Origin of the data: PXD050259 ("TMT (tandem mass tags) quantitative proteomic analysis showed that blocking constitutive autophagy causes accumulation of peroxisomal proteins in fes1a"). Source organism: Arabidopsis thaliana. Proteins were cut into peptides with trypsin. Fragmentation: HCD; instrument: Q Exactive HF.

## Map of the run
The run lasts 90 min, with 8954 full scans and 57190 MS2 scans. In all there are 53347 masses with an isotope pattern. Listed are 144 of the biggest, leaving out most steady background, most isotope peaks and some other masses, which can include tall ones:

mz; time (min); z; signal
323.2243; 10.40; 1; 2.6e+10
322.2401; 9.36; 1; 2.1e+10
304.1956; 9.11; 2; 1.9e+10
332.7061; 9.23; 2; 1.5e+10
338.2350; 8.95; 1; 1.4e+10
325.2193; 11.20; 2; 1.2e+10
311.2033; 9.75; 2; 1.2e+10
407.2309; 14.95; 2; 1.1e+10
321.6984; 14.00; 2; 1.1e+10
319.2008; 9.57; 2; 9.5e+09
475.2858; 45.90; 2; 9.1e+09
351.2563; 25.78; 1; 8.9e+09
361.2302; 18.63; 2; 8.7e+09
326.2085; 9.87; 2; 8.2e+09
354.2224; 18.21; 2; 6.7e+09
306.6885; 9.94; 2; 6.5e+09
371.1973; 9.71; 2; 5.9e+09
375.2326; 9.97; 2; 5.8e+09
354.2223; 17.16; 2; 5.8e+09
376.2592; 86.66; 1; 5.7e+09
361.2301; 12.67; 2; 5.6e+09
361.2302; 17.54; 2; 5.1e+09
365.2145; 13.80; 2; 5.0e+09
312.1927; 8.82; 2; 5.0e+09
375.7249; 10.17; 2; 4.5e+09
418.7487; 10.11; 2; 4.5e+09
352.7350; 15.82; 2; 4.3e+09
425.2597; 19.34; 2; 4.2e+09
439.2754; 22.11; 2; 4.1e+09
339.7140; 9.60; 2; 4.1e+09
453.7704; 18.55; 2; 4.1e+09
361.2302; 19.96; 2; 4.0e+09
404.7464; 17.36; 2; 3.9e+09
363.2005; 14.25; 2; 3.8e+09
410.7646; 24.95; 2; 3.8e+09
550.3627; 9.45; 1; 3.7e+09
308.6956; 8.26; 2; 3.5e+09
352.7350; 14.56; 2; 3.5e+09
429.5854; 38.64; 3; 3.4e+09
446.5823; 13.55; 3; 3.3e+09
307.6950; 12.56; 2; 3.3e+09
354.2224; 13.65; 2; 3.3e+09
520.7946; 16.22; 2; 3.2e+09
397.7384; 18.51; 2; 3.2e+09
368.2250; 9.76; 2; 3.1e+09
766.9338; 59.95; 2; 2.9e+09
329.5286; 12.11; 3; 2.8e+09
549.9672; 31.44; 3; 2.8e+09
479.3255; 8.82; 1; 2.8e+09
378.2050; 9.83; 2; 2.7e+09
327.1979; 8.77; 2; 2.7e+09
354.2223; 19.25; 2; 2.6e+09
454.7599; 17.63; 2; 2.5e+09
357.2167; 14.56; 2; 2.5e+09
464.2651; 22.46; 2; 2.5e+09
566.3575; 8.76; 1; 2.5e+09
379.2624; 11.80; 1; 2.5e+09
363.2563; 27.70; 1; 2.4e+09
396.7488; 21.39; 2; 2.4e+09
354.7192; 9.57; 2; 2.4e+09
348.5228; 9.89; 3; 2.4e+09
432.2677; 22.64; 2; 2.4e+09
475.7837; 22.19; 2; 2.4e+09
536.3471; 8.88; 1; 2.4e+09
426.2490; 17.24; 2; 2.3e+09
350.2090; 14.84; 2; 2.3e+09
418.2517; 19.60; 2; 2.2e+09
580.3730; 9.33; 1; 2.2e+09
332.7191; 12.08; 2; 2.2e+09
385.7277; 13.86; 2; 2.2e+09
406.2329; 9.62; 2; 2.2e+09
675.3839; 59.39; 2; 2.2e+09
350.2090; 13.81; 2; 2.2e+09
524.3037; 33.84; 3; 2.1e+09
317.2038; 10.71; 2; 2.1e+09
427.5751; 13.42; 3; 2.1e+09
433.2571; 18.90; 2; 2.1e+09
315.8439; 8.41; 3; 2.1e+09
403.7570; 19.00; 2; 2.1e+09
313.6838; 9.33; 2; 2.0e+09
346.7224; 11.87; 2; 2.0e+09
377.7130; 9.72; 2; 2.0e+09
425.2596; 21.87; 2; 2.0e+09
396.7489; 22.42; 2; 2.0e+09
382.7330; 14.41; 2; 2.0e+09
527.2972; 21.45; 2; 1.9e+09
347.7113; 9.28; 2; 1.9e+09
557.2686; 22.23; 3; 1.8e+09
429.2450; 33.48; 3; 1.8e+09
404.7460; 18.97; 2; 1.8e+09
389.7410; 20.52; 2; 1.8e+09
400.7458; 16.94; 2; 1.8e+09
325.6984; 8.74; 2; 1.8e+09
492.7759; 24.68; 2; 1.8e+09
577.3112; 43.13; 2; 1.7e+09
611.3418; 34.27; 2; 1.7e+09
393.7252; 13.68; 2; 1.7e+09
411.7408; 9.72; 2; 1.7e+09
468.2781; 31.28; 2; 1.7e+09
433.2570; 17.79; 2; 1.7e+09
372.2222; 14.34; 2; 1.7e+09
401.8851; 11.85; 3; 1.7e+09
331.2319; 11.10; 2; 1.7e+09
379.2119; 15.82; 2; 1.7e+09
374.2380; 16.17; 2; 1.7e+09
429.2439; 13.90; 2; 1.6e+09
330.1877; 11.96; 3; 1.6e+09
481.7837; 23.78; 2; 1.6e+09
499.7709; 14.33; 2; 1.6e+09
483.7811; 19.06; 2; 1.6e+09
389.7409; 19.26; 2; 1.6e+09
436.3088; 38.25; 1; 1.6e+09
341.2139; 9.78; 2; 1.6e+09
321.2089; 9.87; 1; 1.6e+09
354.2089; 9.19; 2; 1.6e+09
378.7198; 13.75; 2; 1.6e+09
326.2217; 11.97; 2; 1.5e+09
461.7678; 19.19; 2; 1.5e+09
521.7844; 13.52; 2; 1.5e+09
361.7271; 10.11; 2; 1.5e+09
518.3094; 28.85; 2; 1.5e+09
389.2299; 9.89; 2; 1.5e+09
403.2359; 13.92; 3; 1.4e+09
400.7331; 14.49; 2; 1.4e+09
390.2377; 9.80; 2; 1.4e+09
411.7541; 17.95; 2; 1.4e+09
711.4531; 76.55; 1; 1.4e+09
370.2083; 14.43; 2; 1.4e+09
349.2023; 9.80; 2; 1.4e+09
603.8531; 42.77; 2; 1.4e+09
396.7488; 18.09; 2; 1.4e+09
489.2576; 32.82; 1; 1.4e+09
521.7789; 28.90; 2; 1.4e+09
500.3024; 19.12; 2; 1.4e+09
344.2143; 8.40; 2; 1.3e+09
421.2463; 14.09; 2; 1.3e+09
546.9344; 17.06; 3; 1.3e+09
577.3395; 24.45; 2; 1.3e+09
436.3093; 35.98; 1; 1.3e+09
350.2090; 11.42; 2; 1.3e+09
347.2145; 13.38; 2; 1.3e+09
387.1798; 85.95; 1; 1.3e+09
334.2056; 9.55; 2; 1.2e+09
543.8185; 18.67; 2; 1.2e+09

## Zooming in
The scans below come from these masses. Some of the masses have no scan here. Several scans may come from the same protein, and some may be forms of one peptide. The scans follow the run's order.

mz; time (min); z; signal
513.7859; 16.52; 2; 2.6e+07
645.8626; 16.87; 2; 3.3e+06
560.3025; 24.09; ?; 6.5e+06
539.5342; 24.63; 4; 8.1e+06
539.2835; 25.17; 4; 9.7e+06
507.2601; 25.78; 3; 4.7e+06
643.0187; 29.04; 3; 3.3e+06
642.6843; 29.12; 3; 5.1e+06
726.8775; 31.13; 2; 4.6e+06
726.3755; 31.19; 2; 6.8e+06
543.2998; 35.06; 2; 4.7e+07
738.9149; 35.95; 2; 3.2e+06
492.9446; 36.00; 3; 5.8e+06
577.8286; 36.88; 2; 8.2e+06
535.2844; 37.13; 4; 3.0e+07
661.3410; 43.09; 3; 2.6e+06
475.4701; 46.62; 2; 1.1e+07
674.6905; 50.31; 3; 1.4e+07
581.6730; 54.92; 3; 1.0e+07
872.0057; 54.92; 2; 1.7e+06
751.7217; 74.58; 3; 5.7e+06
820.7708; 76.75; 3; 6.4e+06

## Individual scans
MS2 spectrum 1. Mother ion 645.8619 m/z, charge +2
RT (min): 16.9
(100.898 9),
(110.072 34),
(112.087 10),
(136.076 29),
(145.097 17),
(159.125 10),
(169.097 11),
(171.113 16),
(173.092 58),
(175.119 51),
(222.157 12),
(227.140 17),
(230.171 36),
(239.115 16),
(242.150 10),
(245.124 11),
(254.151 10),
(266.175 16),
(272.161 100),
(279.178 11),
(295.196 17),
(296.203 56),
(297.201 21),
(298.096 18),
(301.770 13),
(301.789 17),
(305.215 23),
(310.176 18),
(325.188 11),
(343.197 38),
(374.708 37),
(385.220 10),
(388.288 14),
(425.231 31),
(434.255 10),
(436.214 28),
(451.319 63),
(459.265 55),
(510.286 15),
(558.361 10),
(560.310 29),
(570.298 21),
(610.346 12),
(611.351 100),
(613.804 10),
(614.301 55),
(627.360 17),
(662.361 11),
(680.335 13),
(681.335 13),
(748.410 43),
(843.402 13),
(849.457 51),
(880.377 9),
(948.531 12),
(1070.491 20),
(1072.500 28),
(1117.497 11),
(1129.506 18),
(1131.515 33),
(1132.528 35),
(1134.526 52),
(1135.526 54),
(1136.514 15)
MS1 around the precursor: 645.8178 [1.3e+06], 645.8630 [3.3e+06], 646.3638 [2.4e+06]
Fragment annotation: immonium H (110.072), a2 (145.097), b2 (173.092), int AVA (242.150), b3-H2O (254.151), b3 (272.161), cleaved tag (305.215), b4-H2O (325.188), b4 (343.197), y4^2 (425.231), y1 (451.319), y6^2 (510.286), y2 (611.351), b7-H2O (662.361), y3 (748.410), y4 (849.457), y5 (948.531)
Peptide matches:
  TAVAVTHC[Carbamidomethyl]K[TMTpro] (confident, 99%)
From: Small ribosomal subunit protein uS9z (RPS16A, Q9SK22) (or a close relative)

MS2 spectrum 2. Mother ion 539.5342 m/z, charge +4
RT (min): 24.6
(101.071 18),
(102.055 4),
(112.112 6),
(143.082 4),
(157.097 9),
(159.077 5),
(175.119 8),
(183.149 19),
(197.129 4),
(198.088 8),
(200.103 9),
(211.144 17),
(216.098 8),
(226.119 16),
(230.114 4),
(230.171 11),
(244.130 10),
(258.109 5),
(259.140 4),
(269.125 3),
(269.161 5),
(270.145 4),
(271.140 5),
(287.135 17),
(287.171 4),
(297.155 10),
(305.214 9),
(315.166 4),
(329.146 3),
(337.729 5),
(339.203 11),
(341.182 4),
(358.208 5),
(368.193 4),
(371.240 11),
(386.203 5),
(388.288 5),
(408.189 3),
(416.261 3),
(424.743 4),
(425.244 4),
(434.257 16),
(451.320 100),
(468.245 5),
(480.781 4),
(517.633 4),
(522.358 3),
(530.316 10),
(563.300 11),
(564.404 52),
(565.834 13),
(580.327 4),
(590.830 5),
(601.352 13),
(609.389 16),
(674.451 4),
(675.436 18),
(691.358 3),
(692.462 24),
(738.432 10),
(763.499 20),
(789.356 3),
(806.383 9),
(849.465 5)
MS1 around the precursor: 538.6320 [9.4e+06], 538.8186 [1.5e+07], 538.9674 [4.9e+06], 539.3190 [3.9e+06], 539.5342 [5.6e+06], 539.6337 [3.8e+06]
Fragment annotation: immonium Q (101.071), immonium E (102.055), y1 (175.119), cleaved tag (305.214), y4^2 (416.261), b1 (434.257), y5^2 (480.781), y6^2 (530.316), b2 (563.300), y7^2 (565.834), y8^2 (601.352), b3 (691.358), b4-NH3 (789.356), b4 (806.383)
Peptide matches:
  [TMTpro]-EEQDM[Oxidation]AAVESHK[TMTpro]R picked at isotope +1 (fairly confident, 90%)
From: 3-ketoacyl-CoA thiolase 5, peroxisomal (KAT5, Q570C8)

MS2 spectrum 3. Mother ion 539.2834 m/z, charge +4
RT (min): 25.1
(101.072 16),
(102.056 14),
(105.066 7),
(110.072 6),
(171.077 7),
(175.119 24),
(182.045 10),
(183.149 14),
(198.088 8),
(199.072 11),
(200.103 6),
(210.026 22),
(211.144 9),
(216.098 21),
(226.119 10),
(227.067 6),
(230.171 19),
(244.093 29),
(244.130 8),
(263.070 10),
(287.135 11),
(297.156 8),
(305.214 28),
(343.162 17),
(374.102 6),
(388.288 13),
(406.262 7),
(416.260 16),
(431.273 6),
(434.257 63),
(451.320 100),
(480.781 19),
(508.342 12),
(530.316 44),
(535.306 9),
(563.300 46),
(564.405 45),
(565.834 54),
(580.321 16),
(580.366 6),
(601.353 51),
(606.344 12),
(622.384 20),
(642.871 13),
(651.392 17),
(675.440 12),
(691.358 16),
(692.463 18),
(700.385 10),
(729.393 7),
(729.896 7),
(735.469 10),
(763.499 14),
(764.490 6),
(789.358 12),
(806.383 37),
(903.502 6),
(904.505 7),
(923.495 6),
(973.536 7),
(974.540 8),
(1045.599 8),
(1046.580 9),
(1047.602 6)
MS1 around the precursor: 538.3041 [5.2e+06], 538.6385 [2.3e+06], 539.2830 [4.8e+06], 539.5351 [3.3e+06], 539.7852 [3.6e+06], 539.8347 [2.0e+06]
Fragment annotation: immonium Q (101.072), immonium E (102.056), immonium H (110.072), y1 (175.119), cleaved tag (305.214), a1 (406.262), y4^2 (416.260), b1 (434.257), y5^2 (480.781), y6^2 (530.316), a2 (535.306), b2 (563.300), y7^2 (565.834), y8^2 (601.353), b3 (691.358), b4-NH3 (789.358), b4 (806.383)
Peptide matches:
  [TMTpro]-EEQDM[Oxidation]AAVESHK[TMTpro]R (confident, 99%)
From: 3-ketoacyl-CoA thiolase 5, peroxisomal (KAT5, Q570C8)

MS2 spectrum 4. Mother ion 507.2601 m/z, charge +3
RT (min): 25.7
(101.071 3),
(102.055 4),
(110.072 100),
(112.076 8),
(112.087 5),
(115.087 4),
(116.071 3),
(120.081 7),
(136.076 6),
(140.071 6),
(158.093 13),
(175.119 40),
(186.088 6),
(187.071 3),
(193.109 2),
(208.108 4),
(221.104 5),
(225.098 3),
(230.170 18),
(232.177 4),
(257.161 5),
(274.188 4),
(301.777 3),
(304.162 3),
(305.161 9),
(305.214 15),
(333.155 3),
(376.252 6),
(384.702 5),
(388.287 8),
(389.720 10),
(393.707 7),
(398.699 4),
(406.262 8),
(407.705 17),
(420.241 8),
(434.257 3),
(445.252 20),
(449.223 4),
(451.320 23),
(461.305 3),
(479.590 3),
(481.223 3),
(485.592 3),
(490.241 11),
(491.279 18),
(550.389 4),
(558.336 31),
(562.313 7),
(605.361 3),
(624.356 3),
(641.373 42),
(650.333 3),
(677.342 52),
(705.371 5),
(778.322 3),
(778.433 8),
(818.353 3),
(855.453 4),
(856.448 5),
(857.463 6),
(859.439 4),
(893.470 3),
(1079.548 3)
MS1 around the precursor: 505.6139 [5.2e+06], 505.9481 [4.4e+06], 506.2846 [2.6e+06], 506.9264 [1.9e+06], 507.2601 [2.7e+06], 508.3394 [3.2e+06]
Fragment annotation: immonium H (110.072), immonium R-NH3 (112.087), y1-NH3 (158.093), y1 (175.119), int DA (187.071), y2-NH3 (257.161), y2 (274.188), cleaved tag (305.214), b1 (376.252), b5-H2O^2 (398.699), b5^2 (407.705), y4 (445.252), b6^2 (481.223), prec-CH4SO^3 (485.592), b2 (491.279), y5 (558.336), b3 (562.313), y6-CH4SO (641.373), b4 (677.342), y6 (705.371), y7-CH4SO (778.433)
Peptide matches:
  [TMTpro]-ADADHM[Oxidation]LGNVR picked at isotope +1 (confident, 99%)
From: Conserved oligomeric Golgi complex subunit 4 (COG4, Q8L838)

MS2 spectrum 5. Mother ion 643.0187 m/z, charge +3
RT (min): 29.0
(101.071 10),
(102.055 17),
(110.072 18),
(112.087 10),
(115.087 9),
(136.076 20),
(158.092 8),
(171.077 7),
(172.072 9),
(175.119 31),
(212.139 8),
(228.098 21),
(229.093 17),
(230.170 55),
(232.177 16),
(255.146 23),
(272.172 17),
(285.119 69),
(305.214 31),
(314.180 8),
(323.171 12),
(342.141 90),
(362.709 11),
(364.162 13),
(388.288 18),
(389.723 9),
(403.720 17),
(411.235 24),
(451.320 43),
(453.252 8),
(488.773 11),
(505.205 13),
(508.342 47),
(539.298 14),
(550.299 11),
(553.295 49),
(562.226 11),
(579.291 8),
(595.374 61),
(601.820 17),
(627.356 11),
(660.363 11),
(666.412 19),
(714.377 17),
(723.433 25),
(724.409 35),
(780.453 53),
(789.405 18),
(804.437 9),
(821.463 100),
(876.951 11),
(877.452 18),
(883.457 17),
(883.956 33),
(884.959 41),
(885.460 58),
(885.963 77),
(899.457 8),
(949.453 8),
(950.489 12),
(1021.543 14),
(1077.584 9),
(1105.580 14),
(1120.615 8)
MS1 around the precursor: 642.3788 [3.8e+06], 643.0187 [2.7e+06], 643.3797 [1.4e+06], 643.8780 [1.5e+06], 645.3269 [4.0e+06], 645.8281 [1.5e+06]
Fragment annotation: immonium Q (101.071), immonium E (102.055), immonium R-NH3 (112.087), y1-NH3 (158.092), y1 (175.119), y2-NH3 (255.146), y2 (272.172), cleaved tag (305.214), y5^2 (314.180), int PPQ (323.171), y6^2 (362.709), b4^2 (403.720), y7^2 (411.235), b5^2 (453.252), b6^2 (488.773), int PPQVQ (550.299), b7^2 (553.295), b8^2 (601.820), y5 (627.356), b3-NH3 (660.363), b10^2 (714.377), y6 (724.409), b4-NH3 (789.405), y7-NH3 (804.437), y7 (821.463), y9 (1021.543), a7 (1077.584), b7 (1105.580), y10 (1120.615)
Peptide matches:
  [TMTpro]-SREEVAEPPQVQPR picked at isotope +1 (confident, 99%)
From: DDRGK domain-containing protein 1 (At4g27120, Q94C53)

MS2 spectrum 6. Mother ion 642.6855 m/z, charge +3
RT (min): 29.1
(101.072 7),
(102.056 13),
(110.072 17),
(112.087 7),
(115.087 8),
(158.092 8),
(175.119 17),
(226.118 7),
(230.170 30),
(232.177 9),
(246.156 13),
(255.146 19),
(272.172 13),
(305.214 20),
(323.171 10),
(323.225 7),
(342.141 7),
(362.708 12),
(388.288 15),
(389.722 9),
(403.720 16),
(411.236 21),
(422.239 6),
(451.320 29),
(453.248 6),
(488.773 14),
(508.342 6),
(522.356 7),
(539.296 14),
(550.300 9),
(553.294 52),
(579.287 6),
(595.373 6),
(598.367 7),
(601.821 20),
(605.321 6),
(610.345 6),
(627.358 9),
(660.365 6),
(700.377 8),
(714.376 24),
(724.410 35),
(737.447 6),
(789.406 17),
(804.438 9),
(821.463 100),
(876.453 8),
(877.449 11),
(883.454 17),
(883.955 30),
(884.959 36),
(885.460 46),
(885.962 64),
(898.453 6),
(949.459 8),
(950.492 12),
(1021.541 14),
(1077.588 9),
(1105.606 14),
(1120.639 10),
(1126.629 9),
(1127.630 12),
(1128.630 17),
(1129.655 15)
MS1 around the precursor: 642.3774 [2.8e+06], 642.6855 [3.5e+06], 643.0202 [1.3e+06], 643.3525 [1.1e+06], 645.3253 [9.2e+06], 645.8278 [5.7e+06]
Fragment annotation: immonium Q (101.072), immonium E (102.056), immonium R-NH3 (112.087), y1-NH3 (158.092), y1 (175.119), int PQ (226.118), y2-NH3 (255.146), y2 (272.172), cleaved tag (305.214), int PPQ (323.171), y6^2 (362.708), b4^2 (403.720), y7^2 (411.236), int PPQV (422.239), int PQVQ (453.248), b6^2 (488.773), int PPQVQ (550.300), b7^2 (553.294), b8^2 (601.821), y5 (627.358), b3-NH3 (660.365), b10^2 (714.376), y6 (724.410), b4-NH3 (789.406), y7-NH3 (804.438), y7 (821.463), y9 (1021.541)
Peptide matches:
  [TMTpro]-SREEVAEPPQVQPR (confident, 99%)
From: DDRGK domain-containing protein 1 (At4g27120, Q94C53)

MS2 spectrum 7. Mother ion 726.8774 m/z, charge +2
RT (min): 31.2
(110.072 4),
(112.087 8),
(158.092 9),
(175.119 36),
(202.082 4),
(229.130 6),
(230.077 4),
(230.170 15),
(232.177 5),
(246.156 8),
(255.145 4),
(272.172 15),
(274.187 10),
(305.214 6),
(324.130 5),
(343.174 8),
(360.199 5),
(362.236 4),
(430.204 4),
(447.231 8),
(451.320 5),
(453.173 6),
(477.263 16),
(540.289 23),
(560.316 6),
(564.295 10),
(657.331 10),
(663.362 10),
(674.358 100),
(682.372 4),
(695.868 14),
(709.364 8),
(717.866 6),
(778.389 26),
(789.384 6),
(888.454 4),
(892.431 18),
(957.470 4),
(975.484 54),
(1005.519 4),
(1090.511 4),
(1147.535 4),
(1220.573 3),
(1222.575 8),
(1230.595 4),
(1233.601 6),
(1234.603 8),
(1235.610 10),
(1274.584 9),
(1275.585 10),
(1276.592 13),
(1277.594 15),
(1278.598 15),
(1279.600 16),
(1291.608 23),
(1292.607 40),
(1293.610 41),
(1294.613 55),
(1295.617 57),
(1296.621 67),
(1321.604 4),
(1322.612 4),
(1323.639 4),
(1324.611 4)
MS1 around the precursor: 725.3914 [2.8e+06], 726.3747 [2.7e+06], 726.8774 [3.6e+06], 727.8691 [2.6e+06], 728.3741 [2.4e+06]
Fragment annotation: immonium R-NH3 (112.087), y1-NH3 (158.092), y1 (175.119), y2-NH3 (229.130), y2 (246.156), cleaved tag (305.214), y3-NH3 (343.174), y3 (360.199), b1 (362.236), y4-NH3 (430.204), y4 (447.231), b2 (477.263), y5 (560.316), b3 (564.295), y6-NH3 (657.331), b4 (663.362), y6 (674.358), prec-NH3^2 (717.866), b5 (778.389), y7 (789.384), y8 (888.454), b6 (892.431), y9-H2O (957.470), y9 (975.484), b7 (1005.519), y10 (1090.511)
Peptide matches:
  [TMTpro]-GDSVDNLSNAR picked at isotope +1 (confident, 99%)
From: 3-ketoacyl-CoA thiolase 5, peroxisomal (KAT5, Q570C8)

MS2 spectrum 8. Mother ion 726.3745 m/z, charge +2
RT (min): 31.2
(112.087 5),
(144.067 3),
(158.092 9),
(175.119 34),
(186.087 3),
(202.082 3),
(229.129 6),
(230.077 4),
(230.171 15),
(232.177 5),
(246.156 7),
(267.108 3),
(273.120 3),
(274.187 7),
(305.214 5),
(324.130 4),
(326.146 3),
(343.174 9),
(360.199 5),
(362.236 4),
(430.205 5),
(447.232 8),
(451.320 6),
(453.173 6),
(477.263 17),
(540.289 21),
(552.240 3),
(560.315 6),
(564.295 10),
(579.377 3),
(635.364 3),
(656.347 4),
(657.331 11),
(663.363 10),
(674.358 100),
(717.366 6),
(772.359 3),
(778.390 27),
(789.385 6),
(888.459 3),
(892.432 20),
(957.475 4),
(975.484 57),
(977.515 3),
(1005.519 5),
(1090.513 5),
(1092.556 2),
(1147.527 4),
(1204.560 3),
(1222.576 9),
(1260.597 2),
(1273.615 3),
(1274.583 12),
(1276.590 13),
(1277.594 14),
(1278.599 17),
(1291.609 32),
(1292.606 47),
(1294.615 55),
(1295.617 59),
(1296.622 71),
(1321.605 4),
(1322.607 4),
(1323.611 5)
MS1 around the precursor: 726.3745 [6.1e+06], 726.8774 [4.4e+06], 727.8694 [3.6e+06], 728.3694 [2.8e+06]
Fragment annotation: immonium R-NH3 (112.087), y1-NH3 (158.092), y1 (175.119), int NA (186.087), int SN (202.082), y2-NH3 (229.129), int DN (230.077), y2 (246.156), int SNA (273.120), cleaved tag (305.214), y3-NH3 (343.174), y3 (360.199), b1 (362.236), y4-NH3 (430.205), y4 (447.232), b2 (477.263), y5 (560.315), b3 (564.295), a4 (635.364), y6-H2O (656.347), y6-NH3 (657.331), b4 (663.363), y6 (674.358), prec-H2O^2 (717.366), y7-NH3 (772.359), b5 (778.390), y7 (789.385), y8 (888.459), b6 (892.432), y9-H2O (957.475), y9 (975.484), b7 (1005.519), y10 (1090.513), b8 (1092.556), b10-NH3 (1260.597)
Peptide matches:
  [TMTpro]-GDSVDNLSNAR (confident, 99%)
From: 3-ketoacyl-CoA thiolase 5, peroxisomal (KAT5, Q570C8)

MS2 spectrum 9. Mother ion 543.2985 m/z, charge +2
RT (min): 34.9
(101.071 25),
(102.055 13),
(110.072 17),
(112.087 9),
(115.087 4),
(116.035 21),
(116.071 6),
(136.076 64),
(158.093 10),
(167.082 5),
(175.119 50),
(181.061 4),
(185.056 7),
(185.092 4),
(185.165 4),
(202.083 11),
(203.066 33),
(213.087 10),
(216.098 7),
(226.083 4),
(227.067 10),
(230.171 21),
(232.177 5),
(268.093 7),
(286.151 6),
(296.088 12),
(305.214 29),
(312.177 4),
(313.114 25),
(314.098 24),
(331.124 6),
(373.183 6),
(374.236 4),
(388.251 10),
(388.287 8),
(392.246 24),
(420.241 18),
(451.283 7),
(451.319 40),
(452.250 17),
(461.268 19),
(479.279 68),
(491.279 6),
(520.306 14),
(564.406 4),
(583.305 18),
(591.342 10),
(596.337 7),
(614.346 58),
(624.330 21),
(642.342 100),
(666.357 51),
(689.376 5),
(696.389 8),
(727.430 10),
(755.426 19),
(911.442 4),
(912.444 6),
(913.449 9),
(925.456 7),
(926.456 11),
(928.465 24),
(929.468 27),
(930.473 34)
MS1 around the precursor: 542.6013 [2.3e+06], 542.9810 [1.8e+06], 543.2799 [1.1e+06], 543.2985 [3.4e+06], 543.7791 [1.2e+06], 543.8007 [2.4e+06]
Fragment annotation: immonium R-NH3 (112.087), immonium Y (136.076), y1-NH3 (158.093), y1 (175.119), int SAG (216.098), y3-NH3 (286.151), cleaved tag (305.214), y4-NH3 (373.183), a1 (392.246), b1 (420.241), b2 (583.305), y6 (666.357), b3 (696.389)
Peptide matches:
  [TMTpro]-DYLSAGR (fairly confident, 90%)
From: Lung seven transmembrane receptor family protein (AN1_LOCUS24389, A0A654G766)

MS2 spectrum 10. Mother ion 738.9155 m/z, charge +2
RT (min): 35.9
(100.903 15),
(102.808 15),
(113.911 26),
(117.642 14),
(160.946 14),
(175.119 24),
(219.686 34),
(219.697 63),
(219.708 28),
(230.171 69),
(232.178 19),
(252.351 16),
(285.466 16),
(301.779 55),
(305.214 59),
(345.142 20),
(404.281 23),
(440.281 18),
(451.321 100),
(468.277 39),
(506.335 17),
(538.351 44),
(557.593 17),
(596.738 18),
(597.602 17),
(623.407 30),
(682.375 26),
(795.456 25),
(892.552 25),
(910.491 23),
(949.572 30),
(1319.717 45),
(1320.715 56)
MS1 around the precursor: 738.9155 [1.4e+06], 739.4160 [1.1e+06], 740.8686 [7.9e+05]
Fragment annotation: cleaved tag (305.214), int EQS (345.142), a1 (440.281), y1 (451.321), b1 (468.277), y2 (538.351), b3 (682.375), y4 (795.456), y5 (910.491)
Peptide matches:
  [TMTpro]-YVDEQSK[TMTpro] (confident, 98%)
From: Small ribosomal subunit protein uS9z (RPS16A, Q9SK22) (or a close relative)

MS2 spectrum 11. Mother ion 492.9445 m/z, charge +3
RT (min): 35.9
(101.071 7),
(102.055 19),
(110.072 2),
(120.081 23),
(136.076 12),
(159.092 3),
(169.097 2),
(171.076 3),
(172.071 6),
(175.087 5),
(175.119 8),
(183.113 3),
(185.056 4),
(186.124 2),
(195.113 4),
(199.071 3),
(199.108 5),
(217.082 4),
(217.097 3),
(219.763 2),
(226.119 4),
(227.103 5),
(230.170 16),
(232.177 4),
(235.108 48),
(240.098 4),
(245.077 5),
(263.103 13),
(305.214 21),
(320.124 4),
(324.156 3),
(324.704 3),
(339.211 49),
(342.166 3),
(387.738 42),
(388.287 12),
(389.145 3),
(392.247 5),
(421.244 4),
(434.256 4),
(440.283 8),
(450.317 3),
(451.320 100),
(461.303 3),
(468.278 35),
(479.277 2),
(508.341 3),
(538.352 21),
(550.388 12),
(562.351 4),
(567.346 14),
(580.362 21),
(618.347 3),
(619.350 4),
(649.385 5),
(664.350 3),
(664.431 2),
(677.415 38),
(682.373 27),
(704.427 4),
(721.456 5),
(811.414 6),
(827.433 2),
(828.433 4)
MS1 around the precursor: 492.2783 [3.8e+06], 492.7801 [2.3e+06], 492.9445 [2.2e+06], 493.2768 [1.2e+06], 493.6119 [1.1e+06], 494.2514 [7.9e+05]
The same neutral mass as scan 10, in a different charge state and at about the same time. Shared peaks include that scan's b1, b3, y1 and y2.
Fragment annotation: immonium Q (101.071), immonium E (102.055), immonium Y (136.076), cleaved tag (305.214), y3-H2O^2 (324.704), a1 (440.283), y1 (451.320), b1 (468.278), y2 (538.352), b2 (567.346), y3-NH3 (649.385), b3 (682.373), b4 (811.414)
Peptide matches:
  [TMTpro]-YVDEQSK[TMTpro] (confident, 98%)
From: Small ribosomal subunit protein uS9z (RPS16A, Q9SK22) (or a close relative)

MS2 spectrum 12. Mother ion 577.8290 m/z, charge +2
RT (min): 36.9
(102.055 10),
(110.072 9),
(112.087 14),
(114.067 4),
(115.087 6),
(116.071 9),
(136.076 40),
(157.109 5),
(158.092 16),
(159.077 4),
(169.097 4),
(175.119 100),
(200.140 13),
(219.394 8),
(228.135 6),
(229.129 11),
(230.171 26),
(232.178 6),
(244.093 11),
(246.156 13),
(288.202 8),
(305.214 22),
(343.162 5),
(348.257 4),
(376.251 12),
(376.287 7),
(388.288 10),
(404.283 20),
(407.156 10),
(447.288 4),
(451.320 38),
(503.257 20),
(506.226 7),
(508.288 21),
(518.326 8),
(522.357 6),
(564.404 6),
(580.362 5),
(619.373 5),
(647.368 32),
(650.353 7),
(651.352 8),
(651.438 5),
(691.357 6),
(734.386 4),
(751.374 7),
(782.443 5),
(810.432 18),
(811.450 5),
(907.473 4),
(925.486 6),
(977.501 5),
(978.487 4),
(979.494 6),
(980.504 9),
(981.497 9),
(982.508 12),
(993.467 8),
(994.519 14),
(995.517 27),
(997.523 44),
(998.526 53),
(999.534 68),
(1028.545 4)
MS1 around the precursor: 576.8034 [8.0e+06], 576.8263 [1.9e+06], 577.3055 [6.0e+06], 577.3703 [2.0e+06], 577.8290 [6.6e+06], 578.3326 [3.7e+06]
Fragment annotation: immonium E (102.055), immonium R-NH3 (112.087), immonium Y (136.076), y1-H2O (157.109), y1-NH3 (158.092), y1 (175.119), y2-NH3 (229.129), y2 (246.156), cleaved tag (305.214), a1 (376.287), b1 (404.283), int NEY (407.156), int NEYV (506.226), y4 (508.288), b2 (518.326), a3 (619.373), b3 (647.368), y6 (751.374), a4 (782.443), b4 (810.432)
Peptide matches:
  [TMTpro]-VNEYVAR (confident, 99%)
From: ATP-dependent zinc metalloprotease FTSH 12, chloroplastic (FTSH12, Q9SAJ3)

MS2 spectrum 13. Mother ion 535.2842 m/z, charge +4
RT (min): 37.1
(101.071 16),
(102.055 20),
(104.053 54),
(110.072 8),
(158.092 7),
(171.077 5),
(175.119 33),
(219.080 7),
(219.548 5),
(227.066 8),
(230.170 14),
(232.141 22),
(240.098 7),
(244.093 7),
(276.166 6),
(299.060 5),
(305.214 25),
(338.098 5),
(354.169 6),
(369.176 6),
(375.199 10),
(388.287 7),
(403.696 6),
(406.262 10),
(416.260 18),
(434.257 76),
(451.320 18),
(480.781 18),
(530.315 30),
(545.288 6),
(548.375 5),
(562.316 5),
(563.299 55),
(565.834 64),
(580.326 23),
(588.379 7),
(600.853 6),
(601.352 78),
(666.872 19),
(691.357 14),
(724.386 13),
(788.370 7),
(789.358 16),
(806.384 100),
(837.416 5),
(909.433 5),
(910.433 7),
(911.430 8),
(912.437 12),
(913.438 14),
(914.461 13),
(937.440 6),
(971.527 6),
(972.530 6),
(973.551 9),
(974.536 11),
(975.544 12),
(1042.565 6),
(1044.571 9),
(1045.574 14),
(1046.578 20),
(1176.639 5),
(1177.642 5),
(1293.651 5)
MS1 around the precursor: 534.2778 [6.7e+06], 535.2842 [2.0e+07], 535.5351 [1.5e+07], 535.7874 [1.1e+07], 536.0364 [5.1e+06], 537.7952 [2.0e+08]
Compared with scan 3, the neutral mass is about 16.00 Da lighter. Shared peaks include that scan's b3, b4, y1, y4^2, y5^2, y6^2, y7^2 and y8^2.
Fragment annotation: immonium Q (101.071), immonium E (102.055), immonium M (104.053), immonium H (110.072), y1-NH3 (158.092), y1 (175.119), int QD (244.093), cleaved tag (305.214), a1 (406.262), y4^2 (416.260), b1 (434.257), y5^2 (480.781), y6^2 (530.315), b2-H2O (545.288), b2 (563.299), y7^2 (565.834), y8^2 (601.352), y9^2 (666.872), b3 (691.357), y10^2 (724.386), b4-H2O (788.370), b4-NH3 (789.358), b4 (806.384)
Peptide matches:
  [TMTpro]-EEQDMAAVESHK[TMTpro]R (confident, 99%)
From: 3-ketoacyl-CoA thiolase 5, peroxisomal (KAT5, Q570C8)

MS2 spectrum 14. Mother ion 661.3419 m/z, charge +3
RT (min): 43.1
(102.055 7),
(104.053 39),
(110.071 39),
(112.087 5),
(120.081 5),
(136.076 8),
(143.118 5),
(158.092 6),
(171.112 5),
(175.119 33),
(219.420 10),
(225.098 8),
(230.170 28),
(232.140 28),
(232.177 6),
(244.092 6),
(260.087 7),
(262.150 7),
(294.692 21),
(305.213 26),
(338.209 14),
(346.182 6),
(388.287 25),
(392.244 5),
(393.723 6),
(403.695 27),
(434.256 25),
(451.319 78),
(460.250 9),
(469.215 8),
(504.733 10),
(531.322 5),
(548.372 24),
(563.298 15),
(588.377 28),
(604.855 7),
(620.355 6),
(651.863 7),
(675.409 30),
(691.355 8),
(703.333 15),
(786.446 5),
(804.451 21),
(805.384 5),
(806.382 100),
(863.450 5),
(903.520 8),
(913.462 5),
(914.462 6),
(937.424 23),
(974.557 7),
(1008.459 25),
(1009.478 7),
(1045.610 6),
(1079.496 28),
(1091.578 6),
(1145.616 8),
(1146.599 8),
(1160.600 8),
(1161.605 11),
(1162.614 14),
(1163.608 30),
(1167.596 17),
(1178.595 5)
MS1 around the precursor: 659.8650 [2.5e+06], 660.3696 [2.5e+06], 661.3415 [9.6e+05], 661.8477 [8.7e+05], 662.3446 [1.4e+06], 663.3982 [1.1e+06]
Compared with scan 13, the neutral mass is about 156.10 Da lighter. Recurring here: scan 13's b1, b2, b3 and b4. Moved by the same mass, divided by the ion's charge: scan 13's y4^2 to 338.209 (y3^2 here).
Fragment annotation: immonium E (102.055), immonium M (104.053), immonium H (110.071), int AV-CO (143.118), int AV (171.112), int SH (225.098), int QD (244.092), y2^2 (294.692), cleaved tag (305.213), y3^2 (338.209), y4-H2O^2 (393.723), b1 (434.256), y1 (451.319), b2 (563.298), y2 (588.377), y3 (675.409), b3 (691.355), y4-H2O (786.446), y4 (804.451), b4 (806.382), y5 (903.520), b5 (937.424), y6 (974.557), b6 (1008.459), b7 (1079.496)
Peptide matches:
  [TMTpro]-EEQDMAAVESHK[TMTpro] (confident, 99%)
From: 3-ketoacyl-CoA thiolase 5, peroxisomal (KAT5, Q570C8)

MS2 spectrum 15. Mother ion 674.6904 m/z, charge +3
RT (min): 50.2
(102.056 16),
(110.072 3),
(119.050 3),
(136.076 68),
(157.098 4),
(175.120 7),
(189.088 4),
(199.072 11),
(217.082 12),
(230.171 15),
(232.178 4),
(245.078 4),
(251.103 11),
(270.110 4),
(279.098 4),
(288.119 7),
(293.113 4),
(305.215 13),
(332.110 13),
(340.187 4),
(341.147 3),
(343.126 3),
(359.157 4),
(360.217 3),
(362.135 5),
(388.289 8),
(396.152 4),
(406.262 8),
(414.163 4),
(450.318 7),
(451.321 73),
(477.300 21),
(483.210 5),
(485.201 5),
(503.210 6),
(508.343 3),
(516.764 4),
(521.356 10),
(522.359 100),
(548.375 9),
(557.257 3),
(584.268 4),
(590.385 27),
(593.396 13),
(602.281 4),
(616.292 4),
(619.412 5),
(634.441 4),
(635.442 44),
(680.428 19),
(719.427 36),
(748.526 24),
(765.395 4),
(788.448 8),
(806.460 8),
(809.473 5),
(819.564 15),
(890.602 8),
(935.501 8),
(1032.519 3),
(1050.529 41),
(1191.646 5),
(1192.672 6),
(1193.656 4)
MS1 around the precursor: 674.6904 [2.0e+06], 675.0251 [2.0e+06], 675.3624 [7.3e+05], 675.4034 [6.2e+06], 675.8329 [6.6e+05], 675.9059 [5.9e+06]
Fragment annotation: immonium E (102.056), immonium Y (136.076), int ES-CO (189.088), int ES-H2O (199.072), int ES (217.082), int ED (245.078), int DY-CO (251.103), int ESA-H2O (270.110), int DY (279.098), int ESA (288.119), int YE (293.113), cleaved tag (305.215), int SED (332.110), int ESAA (359.157), b1 (406.262), y1 (451.321), b2 (477.300), y2 (522.359), b3 (590.385), y3 (593.396), y4 (680.428), b4 (719.427), b5-H2O (788.448), b5 (806.460), y5 (809.473), b6 (935.501), b7-H2O (1032.519), b7 (1050.529)
Peptide matches:
  [TMTpro]-TALESEDYESAAK[TMTpro] (confident, 99%)
From: Conserved oligomeric Golgi complex subunit 4 (COG4, Q8L838)

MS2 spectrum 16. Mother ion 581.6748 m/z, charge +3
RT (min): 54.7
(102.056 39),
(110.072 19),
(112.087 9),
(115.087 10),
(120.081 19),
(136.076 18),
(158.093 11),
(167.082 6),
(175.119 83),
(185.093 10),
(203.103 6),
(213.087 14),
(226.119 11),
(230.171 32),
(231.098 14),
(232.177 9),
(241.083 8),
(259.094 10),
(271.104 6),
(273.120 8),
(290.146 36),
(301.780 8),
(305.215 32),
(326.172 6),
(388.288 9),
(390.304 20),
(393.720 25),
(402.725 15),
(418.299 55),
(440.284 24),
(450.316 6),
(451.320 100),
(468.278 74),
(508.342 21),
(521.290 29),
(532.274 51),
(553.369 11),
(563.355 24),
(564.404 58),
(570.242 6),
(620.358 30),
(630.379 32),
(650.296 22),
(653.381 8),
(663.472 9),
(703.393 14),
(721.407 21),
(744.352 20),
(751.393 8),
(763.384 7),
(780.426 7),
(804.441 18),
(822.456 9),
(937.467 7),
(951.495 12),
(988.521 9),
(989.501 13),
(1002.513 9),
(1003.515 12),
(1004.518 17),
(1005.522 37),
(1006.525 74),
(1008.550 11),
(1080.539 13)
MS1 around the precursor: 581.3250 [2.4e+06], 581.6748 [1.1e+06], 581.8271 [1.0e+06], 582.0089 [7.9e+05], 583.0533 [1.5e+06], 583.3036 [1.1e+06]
Fragment annotation: immonium E (102.056), cleaved tag (305.215), y1 (451.320), b2 (521.290), y2 (564.404), b3 (620.358), y3 (663.472), b4-H2O (703.393), b4 (721.407), b5-H2O (804.441), b5 (822.456), b6 (951.495), b7 (1080.539)
Peptide matches:
  [TMTpro]-SEVTTEEVLK[TMTpro] (confident, 99%)
From: Small ribosomal subunit protein bS18c (At1g07210, Q9LML3)

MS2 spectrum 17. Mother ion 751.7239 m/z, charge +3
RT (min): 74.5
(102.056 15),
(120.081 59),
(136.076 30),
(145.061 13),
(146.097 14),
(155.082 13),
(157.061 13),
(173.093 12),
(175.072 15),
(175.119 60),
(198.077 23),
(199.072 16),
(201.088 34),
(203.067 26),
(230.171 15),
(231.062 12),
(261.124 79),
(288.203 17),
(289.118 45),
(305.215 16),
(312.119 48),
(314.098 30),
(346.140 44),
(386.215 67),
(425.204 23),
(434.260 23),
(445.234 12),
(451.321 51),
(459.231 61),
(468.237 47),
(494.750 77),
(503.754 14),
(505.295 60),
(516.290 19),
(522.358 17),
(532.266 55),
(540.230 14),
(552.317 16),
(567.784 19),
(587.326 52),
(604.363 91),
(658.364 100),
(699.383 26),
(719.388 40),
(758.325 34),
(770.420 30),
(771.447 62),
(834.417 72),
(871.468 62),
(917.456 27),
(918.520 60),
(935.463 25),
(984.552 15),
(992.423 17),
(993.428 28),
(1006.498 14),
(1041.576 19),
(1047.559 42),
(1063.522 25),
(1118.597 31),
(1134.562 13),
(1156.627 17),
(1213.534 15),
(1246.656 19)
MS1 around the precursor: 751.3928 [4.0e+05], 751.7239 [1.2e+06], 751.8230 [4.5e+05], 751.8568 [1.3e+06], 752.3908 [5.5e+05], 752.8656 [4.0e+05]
Fragment annotation: immonium E (102.056), immonium F (120.081), int TA-H2O (155.082), int TA (173.093), y1 (175.119), int AE (201.088), int DD-CO (203.067), int DD (231.062), y2 (288.203), cleaved tag (305.215), b1 (434.260), b2 (505.295), y4 (516.290), y5 (587.326), b3 (604.363), y6 (658.364), b4 (719.388), y7 (771.447), b5 (834.417), b6-H2O (917.456), y8 (918.520), b6 (935.463), b7 (1006.498), y9 (1047.559), b8 (1063.522), y10 (1118.597), b9 (1134.562), y12 (1246.656)
Peptide matches:
  [TMTpro]-EAVDDTAGAAEFIAANNIR picked at isotope +1 (confident, 99%)
From: Arogenate dehydratase 3, chloroplastic (ADT3, Q9ZUY3)

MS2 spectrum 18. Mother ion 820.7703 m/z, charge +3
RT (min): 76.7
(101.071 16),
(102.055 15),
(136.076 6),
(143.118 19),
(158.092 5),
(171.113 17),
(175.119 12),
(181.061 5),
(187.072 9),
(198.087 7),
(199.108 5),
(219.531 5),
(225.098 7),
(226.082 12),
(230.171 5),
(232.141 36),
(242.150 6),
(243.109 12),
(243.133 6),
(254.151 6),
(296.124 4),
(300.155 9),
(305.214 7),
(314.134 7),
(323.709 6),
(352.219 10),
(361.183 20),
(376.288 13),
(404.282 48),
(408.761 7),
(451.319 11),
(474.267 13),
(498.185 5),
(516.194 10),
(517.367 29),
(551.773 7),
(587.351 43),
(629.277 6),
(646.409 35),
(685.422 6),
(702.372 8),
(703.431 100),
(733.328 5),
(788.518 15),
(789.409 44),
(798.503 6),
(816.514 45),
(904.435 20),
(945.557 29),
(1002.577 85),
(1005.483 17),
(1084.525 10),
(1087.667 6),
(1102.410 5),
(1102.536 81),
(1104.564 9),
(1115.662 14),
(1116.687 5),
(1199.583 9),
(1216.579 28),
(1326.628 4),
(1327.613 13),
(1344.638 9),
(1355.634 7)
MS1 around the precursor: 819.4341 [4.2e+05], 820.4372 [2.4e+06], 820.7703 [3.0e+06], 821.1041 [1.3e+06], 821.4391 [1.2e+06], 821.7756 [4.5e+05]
Fragment annotation: immonium Q (101.071), immonium E (102.055), int GL-CO (143.118), y1-NH3 (158.092), int GL (171.113), y1 (175.119), int EG (187.072), int PT (199.108), y2 (232.141), int IQ (242.150), int QN (243.109), int LE (243.133), int PTD-H2O (296.124), int LEG (300.155), cleaved tag (305.214), int PTD (314.134), y3 (361.183), a1 (376.288), b1 (404.282), y4 (474.267), int PTDSD (516.194), b2 (517.367), y10^2 (551.773), y5 (587.351), int PTDSDL (629.277), b3 (646.409), b4-H2O (685.422), y6 (702.372), b4 (703.431), a5 (788.518), y7 (789.409), b5-H2O (798.503), b5 (816.514), y8 (904.435), b6 (945.557), b7 (1002.577), y9 (1005.483), y10-H2O (1084.525), a8 (1087.667), y10 (1102.536), b8 (1115.662), y11 (1216.579), y12-H2O (1326.628), y12-NH3 (1327.613), y12 (1344.638)
Peptide matches:
  [TMTpro]-VLEGLEGIQNPTDSDLIEGR picked at isotope +1 (confident, 99%)
From: Probable plastid-lipid-associated protein 12, chloroplastic (PAP12, Q8LAP6)

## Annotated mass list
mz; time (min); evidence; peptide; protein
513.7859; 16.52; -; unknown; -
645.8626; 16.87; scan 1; TAVAVTHC[Carbamidomethyl]K[TMTpro]; RPS16A (or a close relative)
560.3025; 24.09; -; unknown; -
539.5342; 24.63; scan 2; [TMTpro]-EEQDM[Oxidation]AAVESHK[TMTpro]R picked at isotope +1; KAT5
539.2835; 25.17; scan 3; [TMTpro]-EEQDM[Oxidation]AAVESHK[TMTpro]R; KAT5
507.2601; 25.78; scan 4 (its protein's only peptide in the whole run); [TMTpro]-ADADHM[Oxidation]LGNVR picked at isotope +1; COG4 (rests on one peptide)
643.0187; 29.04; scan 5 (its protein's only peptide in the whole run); [TMTpro]-SREEVAEPPQVQPR picked at isotope +1; At4g27120 (rests on one peptide)
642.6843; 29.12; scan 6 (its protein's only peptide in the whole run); [TMTpro]-SREEVAEPPQVQPR; At4g27120 (rests on one peptide)
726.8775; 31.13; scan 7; [TMTpro]-GDSVDNLSNAR picked at isotope +1; KAT5
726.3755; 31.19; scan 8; [TMTpro]-GDSVDNLSNAR; KAT5
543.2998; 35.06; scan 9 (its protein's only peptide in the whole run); [TMTpro]-DYLSAGR; Lung seven transmembrane receptor family protein (A0A654G766) (rests on one peptide)
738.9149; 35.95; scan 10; [TMTpro]-YVDEQSK[TMTpro]; RPS16A (or a close relative)
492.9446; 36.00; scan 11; [TMTpro]-YVDEQSK[TMTpro]; RPS16A (or a close relative)
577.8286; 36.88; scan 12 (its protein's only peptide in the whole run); [TMTpro]-VNEYVAR; FTSH12 (rests on one peptide)
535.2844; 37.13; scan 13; [TMTpro]-EEQDMAAVESHK[TMTpro]R; KAT5
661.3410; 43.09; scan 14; [TMTpro]-EEQDMAAVESHK[TMTpro]; KAT5
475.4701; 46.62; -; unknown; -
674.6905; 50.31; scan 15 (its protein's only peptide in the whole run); [TMTpro]-TALESEDYESAAK[TMTpro]; COG4 (rests on one peptide)
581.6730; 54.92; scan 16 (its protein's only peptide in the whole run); [TMTpro]-SEVTTEEVLK[TMTpro]; Small ribosomal subunit protein bS18c (Q9LML3) (rests on one peptide)
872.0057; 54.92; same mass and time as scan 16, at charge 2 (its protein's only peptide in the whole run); [TMTpro]-SEVTTEEVLK[TMTpro]; Small ribosomal subunit protein bS18c (Q9LML3) (rests on one peptide)
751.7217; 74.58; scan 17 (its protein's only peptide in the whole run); [TMTpro]-EAVDDTAGAAEFIAANNIR picked at isotope +1; ADT3 (rests on one peptide)
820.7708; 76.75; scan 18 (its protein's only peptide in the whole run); [TMTpro]-VLEGLEGIQNPTDSDLIEGR picked at isotope +1; PAP12 (rests on one peptide)

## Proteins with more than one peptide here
- Scans 1, 10 and 11: 2 peptides of Small ribosomal subunit protein uS9z (RPS16A, Q9SK22). These scans cover residues 18-26 and 99-105 of its 146 residues. Each could also come from a close relative.
- Scans 2, 3, 7, 8, 13 and 14: 3 peptides of 3-ketoacyl-CoA thiolase 5, peroxisomal (KAT5, Q570C8). These scans cover residues 213-225 and 440-450 of its 457 residues.
- Scans 4 and 15: 2 peptides of Conserved oligomeric Golgi complex subunit 4 (COG4, Q8L838). These scans cover residues 86-96 and 141-153 of its 738 residues.